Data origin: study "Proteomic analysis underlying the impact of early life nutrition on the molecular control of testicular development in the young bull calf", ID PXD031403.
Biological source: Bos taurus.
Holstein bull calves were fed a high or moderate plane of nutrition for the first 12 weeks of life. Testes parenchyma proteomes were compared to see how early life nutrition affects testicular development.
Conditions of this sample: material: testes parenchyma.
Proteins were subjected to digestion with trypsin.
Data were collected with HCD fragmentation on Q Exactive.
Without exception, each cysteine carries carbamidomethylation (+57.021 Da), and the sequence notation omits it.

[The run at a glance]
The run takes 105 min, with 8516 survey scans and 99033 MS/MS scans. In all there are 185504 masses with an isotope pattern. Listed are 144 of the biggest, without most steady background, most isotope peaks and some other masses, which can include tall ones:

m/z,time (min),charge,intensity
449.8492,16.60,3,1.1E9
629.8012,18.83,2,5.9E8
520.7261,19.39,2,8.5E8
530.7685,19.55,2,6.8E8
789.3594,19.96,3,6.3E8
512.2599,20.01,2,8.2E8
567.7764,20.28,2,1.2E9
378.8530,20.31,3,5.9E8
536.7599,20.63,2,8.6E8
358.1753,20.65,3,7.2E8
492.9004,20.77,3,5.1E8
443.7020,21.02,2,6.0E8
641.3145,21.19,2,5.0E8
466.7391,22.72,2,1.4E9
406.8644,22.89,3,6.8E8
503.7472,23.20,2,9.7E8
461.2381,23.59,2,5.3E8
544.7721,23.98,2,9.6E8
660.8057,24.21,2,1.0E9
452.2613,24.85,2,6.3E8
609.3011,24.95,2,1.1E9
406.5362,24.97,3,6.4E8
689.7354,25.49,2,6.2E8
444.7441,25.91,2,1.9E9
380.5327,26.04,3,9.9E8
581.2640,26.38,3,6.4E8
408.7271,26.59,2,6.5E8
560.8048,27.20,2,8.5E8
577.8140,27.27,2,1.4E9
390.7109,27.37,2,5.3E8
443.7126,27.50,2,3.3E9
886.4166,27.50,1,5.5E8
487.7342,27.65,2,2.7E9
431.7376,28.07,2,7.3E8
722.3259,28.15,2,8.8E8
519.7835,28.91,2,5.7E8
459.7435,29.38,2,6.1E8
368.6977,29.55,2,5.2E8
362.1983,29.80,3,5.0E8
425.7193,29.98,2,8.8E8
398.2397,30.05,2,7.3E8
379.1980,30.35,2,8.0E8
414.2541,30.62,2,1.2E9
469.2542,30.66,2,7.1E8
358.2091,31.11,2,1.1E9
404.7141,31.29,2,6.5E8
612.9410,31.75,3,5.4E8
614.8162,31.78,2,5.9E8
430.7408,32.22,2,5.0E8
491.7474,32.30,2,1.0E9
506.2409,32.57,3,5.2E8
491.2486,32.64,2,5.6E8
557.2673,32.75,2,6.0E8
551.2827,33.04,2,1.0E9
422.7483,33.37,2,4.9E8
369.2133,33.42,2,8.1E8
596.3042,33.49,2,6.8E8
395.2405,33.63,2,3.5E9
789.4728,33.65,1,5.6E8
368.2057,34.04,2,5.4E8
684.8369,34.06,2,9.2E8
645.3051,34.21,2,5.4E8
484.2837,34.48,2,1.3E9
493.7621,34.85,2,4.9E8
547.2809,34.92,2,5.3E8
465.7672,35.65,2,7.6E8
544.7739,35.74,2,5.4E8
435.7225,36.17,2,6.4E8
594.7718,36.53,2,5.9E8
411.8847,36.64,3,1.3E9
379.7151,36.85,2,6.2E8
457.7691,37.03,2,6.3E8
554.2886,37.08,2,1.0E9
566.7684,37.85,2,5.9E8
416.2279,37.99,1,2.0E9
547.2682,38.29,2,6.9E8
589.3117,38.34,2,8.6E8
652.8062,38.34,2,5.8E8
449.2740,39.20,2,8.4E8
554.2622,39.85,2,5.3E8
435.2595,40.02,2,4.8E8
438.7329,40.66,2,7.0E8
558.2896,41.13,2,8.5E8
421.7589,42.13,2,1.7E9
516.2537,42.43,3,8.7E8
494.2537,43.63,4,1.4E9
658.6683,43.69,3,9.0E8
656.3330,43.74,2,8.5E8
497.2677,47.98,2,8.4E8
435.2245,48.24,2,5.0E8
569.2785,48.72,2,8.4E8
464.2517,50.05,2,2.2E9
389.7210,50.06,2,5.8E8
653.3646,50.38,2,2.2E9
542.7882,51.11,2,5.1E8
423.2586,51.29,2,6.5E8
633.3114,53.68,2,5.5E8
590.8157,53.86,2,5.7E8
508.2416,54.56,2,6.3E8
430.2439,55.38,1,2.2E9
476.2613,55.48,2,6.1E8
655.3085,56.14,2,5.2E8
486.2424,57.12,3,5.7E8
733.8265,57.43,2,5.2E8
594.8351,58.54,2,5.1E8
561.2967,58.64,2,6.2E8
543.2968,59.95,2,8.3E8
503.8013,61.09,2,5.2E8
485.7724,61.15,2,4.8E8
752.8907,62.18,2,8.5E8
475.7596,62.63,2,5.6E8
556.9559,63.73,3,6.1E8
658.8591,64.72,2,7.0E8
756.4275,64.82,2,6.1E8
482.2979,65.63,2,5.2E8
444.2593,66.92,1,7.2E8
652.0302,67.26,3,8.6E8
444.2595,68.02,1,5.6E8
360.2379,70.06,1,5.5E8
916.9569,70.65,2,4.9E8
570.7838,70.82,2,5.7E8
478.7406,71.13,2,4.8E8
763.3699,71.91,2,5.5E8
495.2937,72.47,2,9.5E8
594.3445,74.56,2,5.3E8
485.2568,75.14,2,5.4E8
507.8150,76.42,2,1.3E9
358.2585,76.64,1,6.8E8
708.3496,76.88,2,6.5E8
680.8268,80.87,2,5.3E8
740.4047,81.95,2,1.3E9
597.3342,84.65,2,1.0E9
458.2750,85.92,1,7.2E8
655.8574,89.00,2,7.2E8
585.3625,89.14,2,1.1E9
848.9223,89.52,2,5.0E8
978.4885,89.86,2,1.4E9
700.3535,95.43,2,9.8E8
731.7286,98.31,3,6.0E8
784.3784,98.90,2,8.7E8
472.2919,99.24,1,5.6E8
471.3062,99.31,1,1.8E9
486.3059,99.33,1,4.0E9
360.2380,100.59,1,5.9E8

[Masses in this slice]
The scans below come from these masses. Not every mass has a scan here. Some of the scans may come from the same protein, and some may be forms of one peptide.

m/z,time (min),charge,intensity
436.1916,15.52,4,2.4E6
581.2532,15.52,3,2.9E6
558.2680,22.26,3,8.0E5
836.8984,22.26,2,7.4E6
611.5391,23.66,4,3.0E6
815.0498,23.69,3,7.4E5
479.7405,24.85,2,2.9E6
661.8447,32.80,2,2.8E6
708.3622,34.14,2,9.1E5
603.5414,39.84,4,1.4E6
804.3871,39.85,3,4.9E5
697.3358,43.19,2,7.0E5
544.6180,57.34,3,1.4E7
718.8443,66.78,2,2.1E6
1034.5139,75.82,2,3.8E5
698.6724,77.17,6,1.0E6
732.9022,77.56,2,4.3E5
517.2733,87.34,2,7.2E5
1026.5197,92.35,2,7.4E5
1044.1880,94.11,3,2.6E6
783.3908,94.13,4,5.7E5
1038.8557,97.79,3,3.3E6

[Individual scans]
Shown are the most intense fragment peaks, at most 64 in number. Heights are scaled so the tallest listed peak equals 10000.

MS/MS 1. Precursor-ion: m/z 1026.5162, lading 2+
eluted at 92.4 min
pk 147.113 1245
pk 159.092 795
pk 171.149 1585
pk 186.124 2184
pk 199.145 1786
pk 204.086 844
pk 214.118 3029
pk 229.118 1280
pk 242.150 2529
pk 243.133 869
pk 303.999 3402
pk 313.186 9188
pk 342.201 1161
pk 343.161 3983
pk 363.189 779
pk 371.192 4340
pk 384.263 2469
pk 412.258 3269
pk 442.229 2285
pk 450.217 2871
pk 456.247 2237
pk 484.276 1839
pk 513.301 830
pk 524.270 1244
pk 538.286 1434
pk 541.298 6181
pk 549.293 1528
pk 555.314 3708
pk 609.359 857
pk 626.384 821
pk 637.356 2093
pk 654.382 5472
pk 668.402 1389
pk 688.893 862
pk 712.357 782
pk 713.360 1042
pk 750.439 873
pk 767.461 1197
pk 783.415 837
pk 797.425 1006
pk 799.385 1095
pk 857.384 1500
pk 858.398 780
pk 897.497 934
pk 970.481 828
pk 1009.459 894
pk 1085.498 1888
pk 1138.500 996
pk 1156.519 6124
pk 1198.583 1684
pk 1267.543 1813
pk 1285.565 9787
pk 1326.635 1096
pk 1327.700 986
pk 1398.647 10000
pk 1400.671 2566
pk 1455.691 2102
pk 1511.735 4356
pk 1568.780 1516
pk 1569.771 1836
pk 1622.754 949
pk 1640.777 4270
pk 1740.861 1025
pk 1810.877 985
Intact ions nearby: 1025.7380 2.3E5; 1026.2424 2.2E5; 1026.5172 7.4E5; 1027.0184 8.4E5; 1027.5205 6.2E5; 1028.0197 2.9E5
Shortlist:
1) VVNVEIIEEPMSYVSSEK, probability 99%
Protein: Synemin (SYNM, E1BIS6)
Identified fragments: 147.113 [y_1] | 171.149 [a_2] | 186.124 [internal-VN-CO] | 199.145 [b_2] | 214.118 [internal-VN] | 229.118 [internal-VE] | 243.133 [internal-EI] | 313.186 [b_3] | 342.201 [internal-VEI] | 343.161 [internal-NVE] | 363.189 [y_3] | 384.263 [a_4] | 412.258 [b_4] | 442.229 [internal-VNVE] | 450.217 [y_4] | 456.247 [internal-NVEI] | 513.301 [a_5] | 524.270 [b_5-NH3] | 541.298 [b_5] | 549.293 [y_5] | 626.384 [a_6] | 637.356 [b_6-NH3] | 654.382 [b_6] | 712.357 [y_6] | 750.439 [b_7-NH3] | 767.461 [b_7] | 799.385 [y_7] | 1009.459 [y_9-H2O] | 1138.500 [y_10-H2O] | 1156.519 [y_10] | 1267.543 [y_11-H2O] | 1285.565 [y_11] | 1398.647 [y_12] | 1511.735 [y_13] | 1622.754 [y_14-H2O] | 1640.777 [y_14]

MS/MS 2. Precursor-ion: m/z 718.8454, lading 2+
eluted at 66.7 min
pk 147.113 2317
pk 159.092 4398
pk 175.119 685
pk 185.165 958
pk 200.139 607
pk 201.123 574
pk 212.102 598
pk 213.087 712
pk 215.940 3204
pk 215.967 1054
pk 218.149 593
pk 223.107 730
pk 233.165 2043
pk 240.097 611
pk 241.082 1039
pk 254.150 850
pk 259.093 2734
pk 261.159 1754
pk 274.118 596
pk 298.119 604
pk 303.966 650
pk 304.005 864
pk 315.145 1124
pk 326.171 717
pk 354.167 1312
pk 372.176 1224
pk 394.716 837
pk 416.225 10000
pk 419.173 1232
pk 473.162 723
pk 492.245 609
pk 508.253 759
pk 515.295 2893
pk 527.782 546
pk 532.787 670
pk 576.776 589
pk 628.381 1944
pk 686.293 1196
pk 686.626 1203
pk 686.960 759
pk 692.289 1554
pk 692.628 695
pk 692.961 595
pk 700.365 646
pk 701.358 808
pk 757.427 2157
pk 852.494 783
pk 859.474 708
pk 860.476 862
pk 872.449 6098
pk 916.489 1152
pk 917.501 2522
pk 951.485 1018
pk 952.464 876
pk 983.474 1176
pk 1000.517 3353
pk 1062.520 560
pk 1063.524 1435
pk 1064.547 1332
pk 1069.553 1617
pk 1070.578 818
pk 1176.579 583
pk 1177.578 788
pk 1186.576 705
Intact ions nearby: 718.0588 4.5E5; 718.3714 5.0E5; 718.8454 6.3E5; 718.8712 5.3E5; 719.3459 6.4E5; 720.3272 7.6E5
Shortlist:
1) YSWQDEIVPGSR, probability 99%
Protein: Synemin (SYNM, E1BIS6)
Identified fragments: 159.092 [W immonium] | 175.119 [y_1] | 223.107 [a_2] | 254.150 [internal-VPG] | 274.118 [internal-SW] | 315.145 [internal-WQ] | 416.225 [y_4] | 419.173 [b_3-H2O] | 492.245 [y_9-NH3^2] | 515.295 [y_5] | 628.381 [y_6] | 757.427 [y_7] | 872.449 [y_8] | 983.474 [y_9-NH3] | 1000.517 [y_9] | 1186.576 [y_10]

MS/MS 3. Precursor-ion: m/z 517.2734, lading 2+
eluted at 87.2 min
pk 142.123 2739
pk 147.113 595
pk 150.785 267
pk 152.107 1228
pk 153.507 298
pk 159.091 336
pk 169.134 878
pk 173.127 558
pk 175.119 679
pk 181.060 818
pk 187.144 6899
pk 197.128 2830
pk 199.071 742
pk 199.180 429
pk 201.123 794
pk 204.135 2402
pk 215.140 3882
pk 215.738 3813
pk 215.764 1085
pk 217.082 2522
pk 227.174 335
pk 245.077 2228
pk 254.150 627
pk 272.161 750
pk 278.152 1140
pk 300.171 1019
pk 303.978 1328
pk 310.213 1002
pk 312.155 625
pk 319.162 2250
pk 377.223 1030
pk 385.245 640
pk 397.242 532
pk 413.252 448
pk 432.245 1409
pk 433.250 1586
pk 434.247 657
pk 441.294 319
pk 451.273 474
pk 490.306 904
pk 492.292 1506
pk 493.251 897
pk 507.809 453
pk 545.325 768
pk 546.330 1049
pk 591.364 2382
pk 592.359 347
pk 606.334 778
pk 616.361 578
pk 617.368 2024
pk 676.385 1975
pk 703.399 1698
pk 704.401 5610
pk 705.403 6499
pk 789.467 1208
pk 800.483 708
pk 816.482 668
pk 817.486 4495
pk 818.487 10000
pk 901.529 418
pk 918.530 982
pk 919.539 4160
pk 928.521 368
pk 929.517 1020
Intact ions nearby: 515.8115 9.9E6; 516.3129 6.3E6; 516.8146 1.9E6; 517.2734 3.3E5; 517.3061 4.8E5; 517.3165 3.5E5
Shortlist:
1) DELWLVMK, probability 90%
Protein: Serine/threonine-protein kinase OSR1 (OXSR1, F1MYV9)
Identified fragments: 147.113 [y_1] | 159.091 [W immonium] | 217.082 [a_2] | 245.077 [b_2] | 278.152 [y_2] | 377.223 [y_3] | 490.306 [y_4] | 676.385 [y_5] | 789.467 [y_6]
Probably co-isolated: LTLSALLDGK, 2+, precursor 515.81. Ions: 204.135 [y_2] | 215.140 [b_2] | 319.162 [y_3] | 432.245 [y_4] | 703.399 [y_7] | 816.482 [y_8]

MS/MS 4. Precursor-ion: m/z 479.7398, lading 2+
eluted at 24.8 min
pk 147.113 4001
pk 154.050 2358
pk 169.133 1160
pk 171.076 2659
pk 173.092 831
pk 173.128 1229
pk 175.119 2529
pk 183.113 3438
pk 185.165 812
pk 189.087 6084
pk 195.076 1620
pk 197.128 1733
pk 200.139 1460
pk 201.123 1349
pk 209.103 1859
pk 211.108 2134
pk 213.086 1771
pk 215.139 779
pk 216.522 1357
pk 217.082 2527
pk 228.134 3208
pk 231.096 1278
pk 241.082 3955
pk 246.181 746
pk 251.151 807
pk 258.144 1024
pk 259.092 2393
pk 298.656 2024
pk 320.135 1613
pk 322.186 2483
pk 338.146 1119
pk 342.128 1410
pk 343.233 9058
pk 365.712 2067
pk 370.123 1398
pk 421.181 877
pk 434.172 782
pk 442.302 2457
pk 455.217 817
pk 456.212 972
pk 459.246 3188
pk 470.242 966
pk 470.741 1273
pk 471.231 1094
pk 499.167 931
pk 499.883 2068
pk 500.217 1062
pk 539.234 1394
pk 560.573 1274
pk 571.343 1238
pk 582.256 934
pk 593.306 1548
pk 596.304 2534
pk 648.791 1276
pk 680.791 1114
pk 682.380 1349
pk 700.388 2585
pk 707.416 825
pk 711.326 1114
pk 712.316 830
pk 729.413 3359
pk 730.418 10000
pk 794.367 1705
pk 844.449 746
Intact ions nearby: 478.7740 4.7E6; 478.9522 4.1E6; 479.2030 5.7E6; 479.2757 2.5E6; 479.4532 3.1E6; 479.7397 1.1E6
Shortlist:
1) EEEEVPVK, probability 99%
Protein: Zinc finger FYVE domain-containing protein 16 (ZFYVE16, E1BEG4)
Identified fragments: 147.113 [y_1] | 231.096 [a_2] | 241.082 [b_2-H2O] | 246.181 [y_2] | 259.092 [b_2] | 343.233 [y_3] | 370.123 [b_3-H2O] | 442.302 [y_4] | 499.167 [b_4-H2O] | 571.343 [y_5] | 682.380 [y_6-H2O] | 700.388 [y_6]

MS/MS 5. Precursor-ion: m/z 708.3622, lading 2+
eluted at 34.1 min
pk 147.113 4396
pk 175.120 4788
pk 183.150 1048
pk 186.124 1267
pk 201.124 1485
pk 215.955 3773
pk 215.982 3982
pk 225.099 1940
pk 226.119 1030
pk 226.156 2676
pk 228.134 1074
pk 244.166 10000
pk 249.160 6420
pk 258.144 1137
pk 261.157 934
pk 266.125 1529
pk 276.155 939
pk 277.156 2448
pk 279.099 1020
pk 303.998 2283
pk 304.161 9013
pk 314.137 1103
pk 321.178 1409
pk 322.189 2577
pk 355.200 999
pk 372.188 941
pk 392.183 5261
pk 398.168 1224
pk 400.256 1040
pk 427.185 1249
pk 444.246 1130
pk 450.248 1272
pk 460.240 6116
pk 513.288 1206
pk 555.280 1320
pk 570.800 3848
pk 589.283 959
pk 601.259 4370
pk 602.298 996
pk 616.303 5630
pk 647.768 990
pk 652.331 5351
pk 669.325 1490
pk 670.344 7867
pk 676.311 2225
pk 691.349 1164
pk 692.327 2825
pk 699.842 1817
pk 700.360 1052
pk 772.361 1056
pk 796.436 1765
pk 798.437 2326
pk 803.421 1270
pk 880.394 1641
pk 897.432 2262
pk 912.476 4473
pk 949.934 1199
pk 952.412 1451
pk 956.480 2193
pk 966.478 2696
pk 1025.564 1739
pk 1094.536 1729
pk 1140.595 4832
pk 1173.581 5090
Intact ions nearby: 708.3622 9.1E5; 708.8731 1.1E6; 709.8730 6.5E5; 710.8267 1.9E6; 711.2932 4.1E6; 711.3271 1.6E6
Shortlist:
1) ALHQYTLEPSEK, probability 99%
Protein: Coatomer subunit gamma-2 (COPG2, A2VE21)
Identified fragments: 147.113 [y_1] | 258.144 [y_2-H2O] | 276.155 [y_2] | 322.189 [b_3] | 450.248 [b_4] | 460.240 [y_4] | 589.283 [y_5] | 616.303 [y_10^2] | 699.842 [p-NH3^2] | 803.421 [y_7] | 956.480 [b_8] | 966.478 [y_8] | 1094.536 [y_9]

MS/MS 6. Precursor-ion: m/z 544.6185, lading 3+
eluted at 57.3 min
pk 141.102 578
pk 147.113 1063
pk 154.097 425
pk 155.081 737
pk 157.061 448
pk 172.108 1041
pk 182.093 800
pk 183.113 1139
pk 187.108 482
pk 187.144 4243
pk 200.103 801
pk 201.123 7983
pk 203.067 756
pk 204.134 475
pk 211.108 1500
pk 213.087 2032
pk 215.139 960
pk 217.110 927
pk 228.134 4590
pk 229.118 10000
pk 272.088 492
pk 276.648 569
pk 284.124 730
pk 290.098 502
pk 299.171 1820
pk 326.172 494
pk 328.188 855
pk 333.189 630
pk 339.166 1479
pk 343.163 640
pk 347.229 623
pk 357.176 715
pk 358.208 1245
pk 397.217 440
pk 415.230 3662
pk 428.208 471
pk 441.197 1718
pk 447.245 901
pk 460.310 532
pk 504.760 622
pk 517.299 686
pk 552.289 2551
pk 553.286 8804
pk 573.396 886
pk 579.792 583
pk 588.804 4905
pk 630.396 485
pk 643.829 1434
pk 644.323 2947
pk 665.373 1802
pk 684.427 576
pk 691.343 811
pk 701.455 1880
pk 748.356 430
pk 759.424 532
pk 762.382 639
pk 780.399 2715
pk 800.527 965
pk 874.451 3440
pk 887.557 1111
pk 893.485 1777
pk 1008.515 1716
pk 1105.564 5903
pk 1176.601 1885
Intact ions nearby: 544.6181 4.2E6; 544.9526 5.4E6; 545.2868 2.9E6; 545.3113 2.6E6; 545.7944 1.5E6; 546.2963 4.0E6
Shortlist:
1) DVIQARNAIEDM[Oxidation]IK, probability 50%
2) DVLQDLQSALDRMK, probability 5%
More than one sequence is compatible with the scan.
Protein: Poly [ADP-ribose] polymerase (PARP14, F1ML90), if the peptide is right
Identified fragments, taking the likeliest candidate: 147.113 [y_1] | 187.108 [a_2] | 299.171 [internal-NAI] | 328.188 [b_3] | 333.189 [b_6-H2O^2] | 553.286 [y_9^2] | 588.804 [y_10^2] | 643.829 [y_11-H2O^2] | 644.323 [y_11-NH3^2] | 665.373 [b_6-H2O] | 780.399 [b_7-NH3] | 1105.564 [y_9] | 1176.601 [y_10]
Probably co-isolated: SDSVQLLTVK, 2+, precursor 545.31. Ions: 203.067 [b_2] | 290.098 [b_3] | 347.229 [y_3] | 460.310 [y_4] | 573.396 [y_5] | 701.455 [y_6] | 800.527 [y_7] | 887.557 [y_8]

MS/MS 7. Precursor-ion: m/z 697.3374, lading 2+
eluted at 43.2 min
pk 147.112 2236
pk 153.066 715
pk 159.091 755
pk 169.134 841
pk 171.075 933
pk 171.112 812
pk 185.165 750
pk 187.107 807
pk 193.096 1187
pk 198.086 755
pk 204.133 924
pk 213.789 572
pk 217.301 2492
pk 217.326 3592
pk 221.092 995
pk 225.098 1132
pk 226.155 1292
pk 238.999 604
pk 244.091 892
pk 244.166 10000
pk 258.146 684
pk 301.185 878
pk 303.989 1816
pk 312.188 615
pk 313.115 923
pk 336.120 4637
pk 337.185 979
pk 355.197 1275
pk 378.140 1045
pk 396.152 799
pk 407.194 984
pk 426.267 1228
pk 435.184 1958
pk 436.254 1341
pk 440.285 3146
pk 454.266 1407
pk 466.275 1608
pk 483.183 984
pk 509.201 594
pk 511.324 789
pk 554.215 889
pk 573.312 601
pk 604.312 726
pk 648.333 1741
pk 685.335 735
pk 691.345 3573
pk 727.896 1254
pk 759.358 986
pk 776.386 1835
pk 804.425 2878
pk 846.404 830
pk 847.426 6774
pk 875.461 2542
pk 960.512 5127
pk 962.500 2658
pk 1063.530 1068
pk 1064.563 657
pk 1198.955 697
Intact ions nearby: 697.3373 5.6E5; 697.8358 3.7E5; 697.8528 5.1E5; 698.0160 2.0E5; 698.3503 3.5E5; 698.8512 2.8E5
Shortlist:
1) EGGSTSALSCSLPK, probability 99%
Protein: Zinc finger FYVE domain-containing protein 16 (ZFYVE16, E1BEG4)
Identified fragments: 147.112 [y_1] | 226.155 [y_2-H2O] | 244.091 [b_3] | 244.166 [y_2] | 313.115 [b_4-H2O] | 426.267 [y_4-H2O] | 604.312 [y_5] | 691.345 [y_6] | 804.425 [y_7] | 875.461 [y_8] | 962.500 [y_9] | 1063.530 [y_10]
Probably co-isolated: GYDVIAQAQSGTGK, 2+, precursor 697.85. Ions: 204.133 [y_2] | 221.092 [b_2] | 336.120 [b_3] | 435.184 [b_4] | 648.333 [y_7] | 776.386 [y_8] | 847.426 [y_9] | 960.512 [y_10]

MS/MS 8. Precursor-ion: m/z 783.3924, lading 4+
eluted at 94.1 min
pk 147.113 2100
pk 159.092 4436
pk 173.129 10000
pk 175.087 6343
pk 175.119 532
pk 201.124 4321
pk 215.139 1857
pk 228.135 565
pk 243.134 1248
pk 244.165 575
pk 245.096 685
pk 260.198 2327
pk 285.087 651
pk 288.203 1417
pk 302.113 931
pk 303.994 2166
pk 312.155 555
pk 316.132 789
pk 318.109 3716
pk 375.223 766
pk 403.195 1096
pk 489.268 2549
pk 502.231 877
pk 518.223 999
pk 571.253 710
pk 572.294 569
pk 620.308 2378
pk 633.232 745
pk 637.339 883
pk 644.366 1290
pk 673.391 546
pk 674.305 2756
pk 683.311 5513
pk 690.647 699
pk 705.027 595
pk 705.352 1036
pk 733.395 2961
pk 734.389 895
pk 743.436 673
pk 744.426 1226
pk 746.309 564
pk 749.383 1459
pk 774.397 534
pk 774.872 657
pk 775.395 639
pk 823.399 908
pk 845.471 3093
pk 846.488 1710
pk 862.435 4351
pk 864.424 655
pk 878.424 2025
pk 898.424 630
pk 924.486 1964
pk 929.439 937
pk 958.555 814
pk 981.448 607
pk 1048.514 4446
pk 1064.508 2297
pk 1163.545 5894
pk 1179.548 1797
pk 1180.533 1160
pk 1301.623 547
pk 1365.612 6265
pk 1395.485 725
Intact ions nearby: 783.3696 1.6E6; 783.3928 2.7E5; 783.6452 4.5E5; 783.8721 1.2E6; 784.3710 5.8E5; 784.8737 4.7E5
Shortlist:
1) LEDTLWTGLTDTHVQM[Oxidation]PM[Oxidation]AITAENLAVK, probability 90%
Protein: 3-ketoacyl-CoA thiolase, mitochondrial (ACAA2, Q3T0R7)
Identified fragments: 147.113 [y_1] | 159.092 [W immonium] | 215.139 [a_2] | 243.134 [b_2] | 572.294 [b_5] | 637.339 [y_12^2] | 673.391 [y_6] | 744.426 [y_7] | 845.471 [y_8] | 898.424 [b_8-H2O] | 929.439 [b_16^2] | 958.555 [y_9]

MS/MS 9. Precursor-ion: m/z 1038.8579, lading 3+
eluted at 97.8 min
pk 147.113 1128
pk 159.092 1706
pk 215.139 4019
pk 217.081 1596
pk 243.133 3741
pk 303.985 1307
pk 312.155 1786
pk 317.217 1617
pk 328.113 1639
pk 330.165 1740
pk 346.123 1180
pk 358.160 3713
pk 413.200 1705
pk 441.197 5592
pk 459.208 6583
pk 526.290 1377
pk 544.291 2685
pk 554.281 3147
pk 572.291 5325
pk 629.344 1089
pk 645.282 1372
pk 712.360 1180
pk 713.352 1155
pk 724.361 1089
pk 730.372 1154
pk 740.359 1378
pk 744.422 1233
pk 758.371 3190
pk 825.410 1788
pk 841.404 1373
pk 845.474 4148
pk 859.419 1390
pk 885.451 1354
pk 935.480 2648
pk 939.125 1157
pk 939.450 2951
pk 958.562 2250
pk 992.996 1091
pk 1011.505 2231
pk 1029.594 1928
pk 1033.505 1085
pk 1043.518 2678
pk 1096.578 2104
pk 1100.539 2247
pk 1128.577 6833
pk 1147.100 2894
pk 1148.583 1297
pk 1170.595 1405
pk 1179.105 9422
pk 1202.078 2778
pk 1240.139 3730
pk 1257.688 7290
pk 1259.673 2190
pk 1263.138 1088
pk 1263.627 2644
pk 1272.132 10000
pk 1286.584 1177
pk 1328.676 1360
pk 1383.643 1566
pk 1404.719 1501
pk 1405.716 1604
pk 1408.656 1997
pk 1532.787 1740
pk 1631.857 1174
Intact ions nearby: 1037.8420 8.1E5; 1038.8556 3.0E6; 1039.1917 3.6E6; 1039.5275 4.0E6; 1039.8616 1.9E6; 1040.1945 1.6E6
Against scan 8, the neutral mass is about 15.99 Da lighter. Recurring here: that scan's b_2, b_5, y_1, y_7, y_8 and y_9. Moved by the same mass, divided by the ion's charge: scan 8's y_12^2 to 629.344.
Shortlist:
1) LEDTLWTGLTDTHVQM[Oxidation]PMAITAENLAVK, probability 99%
Protein: 3-ketoacyl-CoA thiolase, mitochondrial (ACAA2, Q3T0R7)
Identified fragments: 147.113 [y_1] | 159.092 [W immonium] | 215.139 [a_2] | 217.081 [internal-DT] | 243.133 [b_2] | 317.217 [y_3] | 328.113 [internal-EDT-H2O] | 330.165 [a_3] | 346.123 [internal-EDT] | 358.160 [b_3] | 441.197 [b_4-H2O] | 459.208 [b_4] | 554.281 [b_5-H2O] | 572.291 [b_5] | 629.344 [y_12^2] | 730.372 [a_6] | 740.359 [b_6-H2O] | 744.422 [y_7] | 758.371 [b_6] | 841.404 [b_7-H2O] | 845.474 [y_8] | 859.419 [b_7] | 935.480 [y_17^2] | 958.562 [y_9] | 992.996 [y_18^2] | 1011.505 [b_9-H2O] | 1029.594 [y_10] | 1043.518 [y_19^2] | 1096.578 [y_21-CH4SO^2] | 1128.577 [y_21^2] | 1147.100 [y_22-CH4SO^2] | 1179.105 [y_22^2] | 1240.139 [y_23-CH4SO^2] | 1257.688 [y_12] | 1263.138 [y_23-H2O^2] | 1263.627 [y_23-NH3^2] | 1272.132 [y_23^2] | 1328.676 [y_24^2] | 1404.719 [y_13] | 1405.716 [y_13 13C] | 1532.787 [y_14] | 1631.857 [y_15]

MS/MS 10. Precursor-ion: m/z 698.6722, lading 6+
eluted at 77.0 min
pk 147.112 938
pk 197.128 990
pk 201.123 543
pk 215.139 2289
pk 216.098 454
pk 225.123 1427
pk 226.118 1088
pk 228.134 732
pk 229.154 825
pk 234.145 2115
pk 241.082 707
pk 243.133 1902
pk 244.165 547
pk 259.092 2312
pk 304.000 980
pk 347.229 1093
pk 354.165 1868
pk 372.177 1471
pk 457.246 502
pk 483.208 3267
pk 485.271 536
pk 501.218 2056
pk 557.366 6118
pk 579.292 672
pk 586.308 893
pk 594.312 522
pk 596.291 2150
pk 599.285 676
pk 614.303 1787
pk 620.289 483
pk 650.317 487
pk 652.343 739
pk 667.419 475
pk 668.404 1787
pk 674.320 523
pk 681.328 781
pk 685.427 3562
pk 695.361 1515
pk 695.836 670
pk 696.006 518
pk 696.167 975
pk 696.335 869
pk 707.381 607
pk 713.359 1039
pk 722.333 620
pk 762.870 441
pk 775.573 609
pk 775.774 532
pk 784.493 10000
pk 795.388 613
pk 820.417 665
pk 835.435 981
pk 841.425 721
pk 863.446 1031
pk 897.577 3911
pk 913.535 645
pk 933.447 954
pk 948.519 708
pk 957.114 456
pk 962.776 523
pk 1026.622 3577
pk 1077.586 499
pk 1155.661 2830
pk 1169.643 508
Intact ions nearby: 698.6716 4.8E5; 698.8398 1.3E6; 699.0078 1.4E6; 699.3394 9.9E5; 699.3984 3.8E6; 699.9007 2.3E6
Shortlist:
1) NTVHDQEHIMEHLEGVINKPEAEM[Oxidation]SPQELQLHYFK, probability 60%
2) NTVHDQEHIM[Oxidation]EHLEGVINKPEAEMSPQELQLHYFK, probability 25%
Positional isomers that this scan does not fully resolve.
Protein: Multiple coagulation factor deficiency 2, ER cargo receptor complex subunit (MCFD2, A0A3Q1MFL2)
Identified fragments, taking the likeliest candidate: 147.112 [y_1] | 216.098 [b_2] | 457.246 [y_3] | 594.312 [y_4] | 695.361 [y_11^2] | 695.836 [p-NH3^6] | 696.006 [p-NH3^6 13C] | 696.167 [p-NH3^6 13C2] | 696.335 [p-NH3^6 13C3] | 707.381 [y_5] | 835.435 [y_6] | 841.425 [b_22^3] | 933.447 [y_15^2] | 948.519 [y_7] | 1077.586 [y_8]

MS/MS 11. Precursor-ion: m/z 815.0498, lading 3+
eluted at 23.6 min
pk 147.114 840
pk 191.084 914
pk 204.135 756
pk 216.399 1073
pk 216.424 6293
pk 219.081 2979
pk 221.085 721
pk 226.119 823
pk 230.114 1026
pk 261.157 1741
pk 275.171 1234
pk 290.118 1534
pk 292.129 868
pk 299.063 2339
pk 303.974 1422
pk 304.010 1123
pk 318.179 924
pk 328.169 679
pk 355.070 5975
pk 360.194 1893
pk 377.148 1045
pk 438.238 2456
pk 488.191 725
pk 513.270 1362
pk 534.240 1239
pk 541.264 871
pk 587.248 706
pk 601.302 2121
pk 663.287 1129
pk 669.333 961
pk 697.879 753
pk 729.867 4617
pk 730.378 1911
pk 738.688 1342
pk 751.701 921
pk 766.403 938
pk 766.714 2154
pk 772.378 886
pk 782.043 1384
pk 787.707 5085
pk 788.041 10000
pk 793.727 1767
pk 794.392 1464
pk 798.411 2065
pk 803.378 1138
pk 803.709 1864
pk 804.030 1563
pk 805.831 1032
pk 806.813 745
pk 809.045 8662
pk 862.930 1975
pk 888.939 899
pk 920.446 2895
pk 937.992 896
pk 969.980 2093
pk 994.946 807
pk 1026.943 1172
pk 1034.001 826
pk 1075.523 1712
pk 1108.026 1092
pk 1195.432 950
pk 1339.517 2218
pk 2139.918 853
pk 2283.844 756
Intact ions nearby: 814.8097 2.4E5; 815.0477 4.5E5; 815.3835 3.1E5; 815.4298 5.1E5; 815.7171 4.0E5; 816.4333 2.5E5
Shortlist:
1) QTM[Oxidation]QVDEHPRPQTTM[Oxidation]EQLNK, probability 90%
Protein: 3-ketoacyl-CoA thiolase, mitochondrial (ACAA2, Q3T0R7)
Identified fragments: 147.114 [y_1] | 230.114 [b_2] | 261.157 [y_2] | 377.148 [b_3] | 488.191 [b_4-NH3] | 587.248 [b_5-NH3] | 697.879 [y_12-CH4SO^2] | 729.867 [y_12^2] | 738.688 [y_18^3] | 766.403 [y_13-CH4SO^2] | 793.727 [p-CH4SO^3] | 798.411 [y_13^2] | 809.045 [p-H2O^3] | 862.930 [y_14^2] | 920.446 [y_15^2] | 969.980 [y_16^2] | 1026.943 [b_17-NH3^2] | 1034.001 [y_17^2]

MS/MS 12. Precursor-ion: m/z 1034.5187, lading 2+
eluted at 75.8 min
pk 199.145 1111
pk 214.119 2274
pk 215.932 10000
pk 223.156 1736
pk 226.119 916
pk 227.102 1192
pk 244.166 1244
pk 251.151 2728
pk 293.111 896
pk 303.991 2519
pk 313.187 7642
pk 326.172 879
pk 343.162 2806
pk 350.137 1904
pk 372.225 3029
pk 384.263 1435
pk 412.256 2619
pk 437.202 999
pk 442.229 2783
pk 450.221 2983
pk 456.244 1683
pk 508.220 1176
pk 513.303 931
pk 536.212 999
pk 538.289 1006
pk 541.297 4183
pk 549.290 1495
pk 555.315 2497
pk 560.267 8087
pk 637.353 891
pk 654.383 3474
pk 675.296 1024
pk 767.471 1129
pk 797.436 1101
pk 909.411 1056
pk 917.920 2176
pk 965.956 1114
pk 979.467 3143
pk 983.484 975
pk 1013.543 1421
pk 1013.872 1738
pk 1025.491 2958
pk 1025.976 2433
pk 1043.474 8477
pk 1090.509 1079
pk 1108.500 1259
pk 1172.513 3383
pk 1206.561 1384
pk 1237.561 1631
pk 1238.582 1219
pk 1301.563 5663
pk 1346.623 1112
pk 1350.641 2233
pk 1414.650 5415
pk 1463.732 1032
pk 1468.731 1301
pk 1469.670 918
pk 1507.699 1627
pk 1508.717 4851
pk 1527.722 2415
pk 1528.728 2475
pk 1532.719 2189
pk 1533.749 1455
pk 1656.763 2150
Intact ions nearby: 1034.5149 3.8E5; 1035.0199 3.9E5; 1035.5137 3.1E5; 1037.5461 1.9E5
Relative to scan 1, this peptide measures about 16.01 Da heavier. Recurring here: scan 1's b_2, b_3, b_4, b_5, b_6, b_7, y_4 and y_5. Shifted by that mass: scan 1's y_10 to 1172.513, y_11 to 1301.563, y_12 to 1414.650, y_13 to 1527.722, y_14 to 1656.763.
Shortlist:
1) VVNVEIIEEPM[Oxidation]SYVSSEK, probability 90%
Protein: Synemin (SYNM, E1BIS6)
Identified fragments: 199.145 [b_2] | 313.187 [b_3] | 343.162 [internal-NVE] | 384.263 [a_4] | 412.256 [b_4] | 437.202 [internal-SYVS] | 442.229 [internal-VNVE] | 450.221 [y_4] | 456.244 [internal-NVEI] | 513.303 [a_5] | 541.297 [b_5] | 549.290 [y_5] | 637.353 [b_6-NH3] | 654.383 [b_6] | 767.471 [b_7] | 1025.491 [p-H2O^2] | 1043.474 [y_9] | 1172.513 [y_10] | 1237.561 [y_11-CH4SO] | 1301.563 [y_11] | 1350.641 [y_12-CH4SO] | 1414.650 [y_12] | 1463.732 [y_13-CH4SO] | 1527.722 [y_13] | 1528.728 [y_13 13C] | 1656.763 [y_14]

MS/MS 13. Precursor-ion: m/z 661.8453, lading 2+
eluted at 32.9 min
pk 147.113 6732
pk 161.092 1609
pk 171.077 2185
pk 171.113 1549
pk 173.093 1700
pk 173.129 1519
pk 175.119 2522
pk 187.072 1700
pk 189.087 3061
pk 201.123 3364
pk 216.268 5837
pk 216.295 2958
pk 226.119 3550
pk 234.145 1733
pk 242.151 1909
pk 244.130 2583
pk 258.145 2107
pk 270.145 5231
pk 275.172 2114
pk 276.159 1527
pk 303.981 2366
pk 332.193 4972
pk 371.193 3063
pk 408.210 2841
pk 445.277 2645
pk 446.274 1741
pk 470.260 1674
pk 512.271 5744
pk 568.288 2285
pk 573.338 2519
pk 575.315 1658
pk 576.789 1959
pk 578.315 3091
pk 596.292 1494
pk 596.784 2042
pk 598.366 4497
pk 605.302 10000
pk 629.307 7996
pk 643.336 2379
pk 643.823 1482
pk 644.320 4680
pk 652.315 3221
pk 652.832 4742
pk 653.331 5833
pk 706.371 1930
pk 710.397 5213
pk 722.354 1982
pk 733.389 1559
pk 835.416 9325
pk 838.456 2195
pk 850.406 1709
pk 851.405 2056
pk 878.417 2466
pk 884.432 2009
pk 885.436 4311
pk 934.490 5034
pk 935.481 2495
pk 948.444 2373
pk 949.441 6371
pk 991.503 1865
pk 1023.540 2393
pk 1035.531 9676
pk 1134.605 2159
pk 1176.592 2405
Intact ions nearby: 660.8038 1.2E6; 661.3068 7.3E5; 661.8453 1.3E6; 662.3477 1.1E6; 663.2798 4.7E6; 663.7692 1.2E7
Shortlist:
1) STVTVEQGLSSSK, probability 99%
Protein: Zinc finger FYVE domain-containing protein 16 (ZFYVE16, E1BEG4)
Identified fragments: 147.113 [y_1] | 161.092 [a_2] | 171.077 [b_2-H2O] | 189.087 [b_2] | 234.145 [y_2] | 258.145 [internal-GLS] | 270.145 [b_3-H2O] | 371.193 [b_4-H2O] | 408.210 [y_4] | 470.260 [b_5-H2O] | 578.315 [y_6] | 652.832 [p-H2O^2] | 653.331 [p-NH3^2] | 706.371 [y_7] | 835.416 [y_8] | 934.490 [y_9] | 1035.531 [y_10] | 1134.605 [y_11]

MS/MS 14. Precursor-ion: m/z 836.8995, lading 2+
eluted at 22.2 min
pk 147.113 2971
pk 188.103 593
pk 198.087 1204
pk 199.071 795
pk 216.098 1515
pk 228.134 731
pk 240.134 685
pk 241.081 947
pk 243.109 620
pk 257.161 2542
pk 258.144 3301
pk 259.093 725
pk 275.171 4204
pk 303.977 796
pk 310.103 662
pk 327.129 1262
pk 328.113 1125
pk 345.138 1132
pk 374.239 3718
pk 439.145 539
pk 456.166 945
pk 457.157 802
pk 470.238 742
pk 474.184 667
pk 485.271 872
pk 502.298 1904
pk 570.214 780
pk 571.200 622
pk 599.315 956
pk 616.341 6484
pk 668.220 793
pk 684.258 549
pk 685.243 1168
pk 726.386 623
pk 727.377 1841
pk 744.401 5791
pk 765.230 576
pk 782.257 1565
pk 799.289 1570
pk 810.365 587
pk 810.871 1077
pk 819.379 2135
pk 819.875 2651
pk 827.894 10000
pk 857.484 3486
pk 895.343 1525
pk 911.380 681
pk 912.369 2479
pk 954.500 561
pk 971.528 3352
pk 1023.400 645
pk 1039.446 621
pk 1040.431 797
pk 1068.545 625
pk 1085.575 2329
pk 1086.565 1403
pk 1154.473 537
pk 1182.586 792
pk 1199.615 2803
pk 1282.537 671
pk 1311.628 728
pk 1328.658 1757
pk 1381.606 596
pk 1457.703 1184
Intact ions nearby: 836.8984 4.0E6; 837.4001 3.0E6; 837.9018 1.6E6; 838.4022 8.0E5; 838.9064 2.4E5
Shortlist:
1) QSEENNNLQNQVQK, probability 99%
Protein: Paternally expressed 10 (PEG10, A0AAA9TQR4)
Identified fragments: 147.113 [y_1] | 188.103 [a_2] | 198.087 [b_2-H2O] | 199.071 [b_2-NH3] | 216.098 [b_2] | 228.134 [internal-NL] | 241.081 [internal-EE-H2O] | 243.109 [internal-QN] | 257.161 [y_2-H2O] | 258.144 [y_2-NH3] | 259.093 [internal-EE] | 275.171 [y_2] | 327.129 [b_3-H2O] | 328.113 [b_3-NH3] | 345.138 [b_3] | 374.239 [y_3] | 457.157 [b_4-NH3] | 470.238 [internal-NNLQ] | 474.184 [b_4] | 485.271 [y_4-NH3] | 502.298 [y_4] | 570.214 [b_5-H2O] | 571.200 [b_5-NH3] | 599.315 [y_5-NH3] | 616.341 [y_5] | 684.258 [b_6-H2O] | 685.243 [b_6-NH3] | 727.377 [y_6-NH3] | 744.401 [y_6] | 799.289 [b_7-NH3] | 827.894 [p-H2O^2] | 857.484 [y_7] | 911.380 [b_8-H2O] | 912.369 [b_8-NH3] | 954.500 [y_8-NH3] | 971.528 [y_8] | 1039.446 [b_9-H2O] | 1040.431 [b_9-NH3] | 1068.545 [y_9-NH3] | 1085.575 [y_9] | 1154.473 [b_10-NH3] | 1182.586 [y_10-NH3] | 1199.615 [y_10] | 1282.537 [b_11-NH3] | 1311.628 [y_11-NH3] | 1328.658 [y_11] | 1381.606 [b_12-NH3] | 1457.703 [y_12]

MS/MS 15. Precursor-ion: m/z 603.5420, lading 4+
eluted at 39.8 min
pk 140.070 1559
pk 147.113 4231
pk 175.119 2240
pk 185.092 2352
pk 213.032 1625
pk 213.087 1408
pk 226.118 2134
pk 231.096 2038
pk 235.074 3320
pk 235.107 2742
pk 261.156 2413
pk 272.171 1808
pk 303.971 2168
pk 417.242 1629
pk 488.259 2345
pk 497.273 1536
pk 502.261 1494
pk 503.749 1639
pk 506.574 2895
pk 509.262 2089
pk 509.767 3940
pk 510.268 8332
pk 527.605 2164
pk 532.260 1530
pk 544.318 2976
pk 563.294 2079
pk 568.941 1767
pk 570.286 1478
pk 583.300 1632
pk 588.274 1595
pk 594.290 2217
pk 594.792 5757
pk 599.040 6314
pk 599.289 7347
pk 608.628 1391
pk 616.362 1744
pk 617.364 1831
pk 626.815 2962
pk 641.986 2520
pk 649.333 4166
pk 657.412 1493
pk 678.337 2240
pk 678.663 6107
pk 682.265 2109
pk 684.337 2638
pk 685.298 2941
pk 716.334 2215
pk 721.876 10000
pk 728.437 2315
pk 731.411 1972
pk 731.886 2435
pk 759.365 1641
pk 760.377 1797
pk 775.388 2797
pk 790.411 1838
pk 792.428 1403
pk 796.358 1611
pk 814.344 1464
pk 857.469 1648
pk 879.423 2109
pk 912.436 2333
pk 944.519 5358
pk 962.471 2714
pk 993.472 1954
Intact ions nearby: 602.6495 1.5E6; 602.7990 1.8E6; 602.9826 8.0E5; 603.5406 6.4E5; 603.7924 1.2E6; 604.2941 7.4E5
Shortlist:
1) QTMQVDEHPRPQTTMEQLNK, probability 90%
Protein: 3-ketoacyl-CoA thiolase, mitochondrial (ACAA2, Q3T0R7)
Identified fragments: 147.113 [y_1] | 213.087 [b_2-NH3] | 261.156 [y_2] | 570.286 [y_14^3] | 599.040 [p-H2O^4] | 599.289 [p-NH3^4] | 608.628 [y_15^3] | 684.337 [y_17^3] | 685.298 [b_6-H2O] | 721.876 [y_12^2] | 790.411 [y_13^2] | 814.344 [b_7-H2O] | 912.436 [y_15^2]

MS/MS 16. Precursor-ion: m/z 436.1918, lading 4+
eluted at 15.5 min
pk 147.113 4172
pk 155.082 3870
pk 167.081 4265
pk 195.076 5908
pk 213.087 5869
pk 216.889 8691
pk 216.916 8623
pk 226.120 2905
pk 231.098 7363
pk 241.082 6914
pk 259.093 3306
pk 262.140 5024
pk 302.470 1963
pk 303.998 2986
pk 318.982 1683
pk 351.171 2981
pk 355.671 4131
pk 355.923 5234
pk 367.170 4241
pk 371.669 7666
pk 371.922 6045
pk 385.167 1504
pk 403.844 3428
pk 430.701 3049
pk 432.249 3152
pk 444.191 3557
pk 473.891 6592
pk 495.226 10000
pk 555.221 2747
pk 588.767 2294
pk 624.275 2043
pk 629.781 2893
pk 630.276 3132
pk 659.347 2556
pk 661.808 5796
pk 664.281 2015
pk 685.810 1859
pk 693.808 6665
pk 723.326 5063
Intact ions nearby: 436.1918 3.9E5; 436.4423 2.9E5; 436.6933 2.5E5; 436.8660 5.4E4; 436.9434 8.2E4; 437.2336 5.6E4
Shortlist:
1) EEPGASSSHHGSM[Oxidation]GLDK, probability 95%
Protein: Multiple coagulation factor deficiency 2, ER cargo receptor complex subunit (MCFD2, A0A3Q1MFL2)
Identified fragments: 147.113 [y_1] | 226.120 [internal-PGA] | 231.098 [a_2] | 241.082 [b_2-H2O] | 259.093 [b_2] | 262.140 [y_2] | 371.669 [y_15^4] | 371.922 [y_15^4 13C] | 430.701 [y_8^2] | 432.249 [y_4] | 495.226 [y_15^3] | 629.781 [y_12^2] | 661.808 [y_14-CH4SO^2] | 693.808 [y_14^2] | 723.326 [y_7]

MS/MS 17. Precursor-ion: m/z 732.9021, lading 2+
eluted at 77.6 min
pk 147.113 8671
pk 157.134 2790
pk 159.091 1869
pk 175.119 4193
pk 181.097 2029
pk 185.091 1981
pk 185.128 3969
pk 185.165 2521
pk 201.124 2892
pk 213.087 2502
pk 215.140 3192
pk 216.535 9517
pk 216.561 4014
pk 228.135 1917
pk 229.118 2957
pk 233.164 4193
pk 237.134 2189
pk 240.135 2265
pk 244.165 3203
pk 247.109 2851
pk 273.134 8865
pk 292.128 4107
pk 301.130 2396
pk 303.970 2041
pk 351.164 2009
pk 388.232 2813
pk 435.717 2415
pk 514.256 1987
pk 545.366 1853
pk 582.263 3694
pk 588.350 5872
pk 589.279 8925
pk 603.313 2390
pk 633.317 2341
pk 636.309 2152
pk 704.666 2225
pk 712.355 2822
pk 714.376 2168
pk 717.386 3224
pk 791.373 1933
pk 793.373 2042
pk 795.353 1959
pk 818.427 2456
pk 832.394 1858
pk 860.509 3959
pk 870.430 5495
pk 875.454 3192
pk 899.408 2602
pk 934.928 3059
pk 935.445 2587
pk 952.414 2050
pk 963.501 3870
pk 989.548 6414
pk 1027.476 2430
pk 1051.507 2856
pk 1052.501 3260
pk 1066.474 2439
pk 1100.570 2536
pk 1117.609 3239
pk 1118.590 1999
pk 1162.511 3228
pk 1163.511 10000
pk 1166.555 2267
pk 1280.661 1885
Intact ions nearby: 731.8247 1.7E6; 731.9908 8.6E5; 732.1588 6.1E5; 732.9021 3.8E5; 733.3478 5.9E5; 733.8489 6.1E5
Shortlist:
1) LAYQESEVATLLK, probability 99%
Protein: Zinc finger SWIM domain-containing protein 8 (ZSWIM8, A7E305)
Identified fragments: 147.113 [y_1] | 157.134 [a_2] | 185.128 [b_2] | 545.366 [y_5] | 860.509 [y_8] | 989.548 [y_9] | 1117.609 [y_10] | 1280.661 [y_11]

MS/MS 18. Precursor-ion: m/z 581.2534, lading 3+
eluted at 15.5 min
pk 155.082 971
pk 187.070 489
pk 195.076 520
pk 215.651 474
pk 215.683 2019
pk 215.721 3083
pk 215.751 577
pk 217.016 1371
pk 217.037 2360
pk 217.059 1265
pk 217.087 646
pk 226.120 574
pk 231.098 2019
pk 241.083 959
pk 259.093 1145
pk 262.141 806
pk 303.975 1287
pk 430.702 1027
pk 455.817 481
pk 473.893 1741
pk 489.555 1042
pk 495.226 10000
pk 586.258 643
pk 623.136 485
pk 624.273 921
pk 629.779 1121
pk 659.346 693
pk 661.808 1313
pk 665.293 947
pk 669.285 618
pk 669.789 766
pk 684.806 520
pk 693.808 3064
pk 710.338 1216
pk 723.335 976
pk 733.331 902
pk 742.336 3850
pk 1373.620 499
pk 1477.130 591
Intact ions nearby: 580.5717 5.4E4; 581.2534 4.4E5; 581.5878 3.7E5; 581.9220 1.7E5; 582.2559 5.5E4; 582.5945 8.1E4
The same neutral mass as scan 16, at another charge and at about the same time. Shared peaks include that scan's b_2, y_2, y_7, y_8^2, y_12^2, y_14^2 and y_15^3.
Shortlist:
1) EEPGASSSHHGSM[Oxidation]GLDK, probability 99%
Protein: Multiple coagulation factor deficiency 2, ER cargo receptor complex subunit (MCFD2, A0A3Q1MFL2)
Identified fragments: 226.120 [internal-PGA] | 231.098 [a_2] | 241.083 [b_2-H2O] | 259.093 [b_2] | 262.141 [y_2] | 430.702 [y_8^2] | 495.226 [y_15^3] | 586.258 [y_11^2] | 629.779 [y_12^2] | 661.808 [y_14-CH4SO^2] | 665.293 [y_13^2] | 684.806 [y_14-H2O^2] | 693.808 [y_14^2] | 710.338 [y_15-CH4SO^2] | 723.335 [y_7] | 733.331 [y_15-H2O^2] | 742.336 [y_15^2]

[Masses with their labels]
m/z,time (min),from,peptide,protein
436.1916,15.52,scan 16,EEPGASSSHHGSM[Oxidation]GLDK,MCFD2
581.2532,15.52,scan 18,EEPGASSSHHGSM[Oxidation]GLDK,MCFD2
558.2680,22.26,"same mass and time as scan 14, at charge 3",QSEENNNLQNQVQK,PEG10
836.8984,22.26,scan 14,QSEENNNLQNQVQK,PEG10
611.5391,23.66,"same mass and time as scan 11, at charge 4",QTM[Oxidation]QVDEHPRPQTTM[Oxidation]EQLNK,ACAA2
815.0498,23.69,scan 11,QTM[Oxidation]QVDEHPRPQTTM[Oxidation]EQLNK,ACAA2
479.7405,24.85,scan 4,EEEEVPVK,ZFYVE16
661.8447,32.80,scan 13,STVTVEQGLSSSK,ZFYVE16
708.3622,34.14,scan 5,ALHQYTLEPSEK,COPG2
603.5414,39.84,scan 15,QTMQVDEHPRPQTTMEQLNK,ACAA2
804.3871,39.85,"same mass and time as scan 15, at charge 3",QTMQVDEHPRPQTTMEQLNK,ACAA2
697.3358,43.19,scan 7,EGGSTSALSCSLPK,ZFYVE16
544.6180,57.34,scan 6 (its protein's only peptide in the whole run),DVIQARNAIEDM[Oxidation]IK (uncertain),"PARP14, if the peptide is right (rests on one peptide)"
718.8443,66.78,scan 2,YSWQDEIVPGSR,SYNM
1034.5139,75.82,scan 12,VVNVEIIEEPM[Oxidation]SYVSSEK,SYNM
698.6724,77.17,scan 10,NTVHDQEHIMEHLEGVINKPEAEM[Oxidation]SPQELQLHYFK (site uncertain),MCFD2
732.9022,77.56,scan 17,LAYQESEVATLLK,ZSWIM8
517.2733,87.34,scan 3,DELWLVMK,OXSR1
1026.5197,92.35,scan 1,VVNVEIIEEPMSYVSSEK,SYNM
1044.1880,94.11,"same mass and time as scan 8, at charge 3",LEDTLWTGLTDTHVQM[Oxidation]PM[Oxidation]AITAENLAVK,ACAA2
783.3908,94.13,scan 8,LEDTLWTGLTDTHVQM[Oxidation]PM[Oxidation]AITAENLAVK,ACAA2
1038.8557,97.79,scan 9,LEDTLWTGLTDTHVQM[Oxidation]PMAITAENLAVK,ACAA2

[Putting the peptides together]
- Scans 1, 2 and 12: 2 peptides of Synemin (SYNM, E1BIS6). These scans cover residues 810-827 and 932-943 of its 1624 residues.
- Scans 4, 7 and 13: 3 peptides of Zinc finger FYVE domain-containing protein 16 (ZFYVE16, E1BEG4). These scans cover residues 281-288, 296-309 and 620-632 of its 1546 residues.
- Scans 8, 9, 11 and 15: 2 peptides of 3-ketoacyl-CoA thiolase, mitochondrial (ACAA2, Q3T0R7). These scans cover residues 144-171 and 215-234 of its 397 residues.
- Scans 10, 16 and 18: 2 peptides of Multiple coagulation factor deficiency 2, ER cargo receptor complex subunit (MCFD2, A0A3Q1MFL2). These scans cover residues 193-244 of its 311 residues.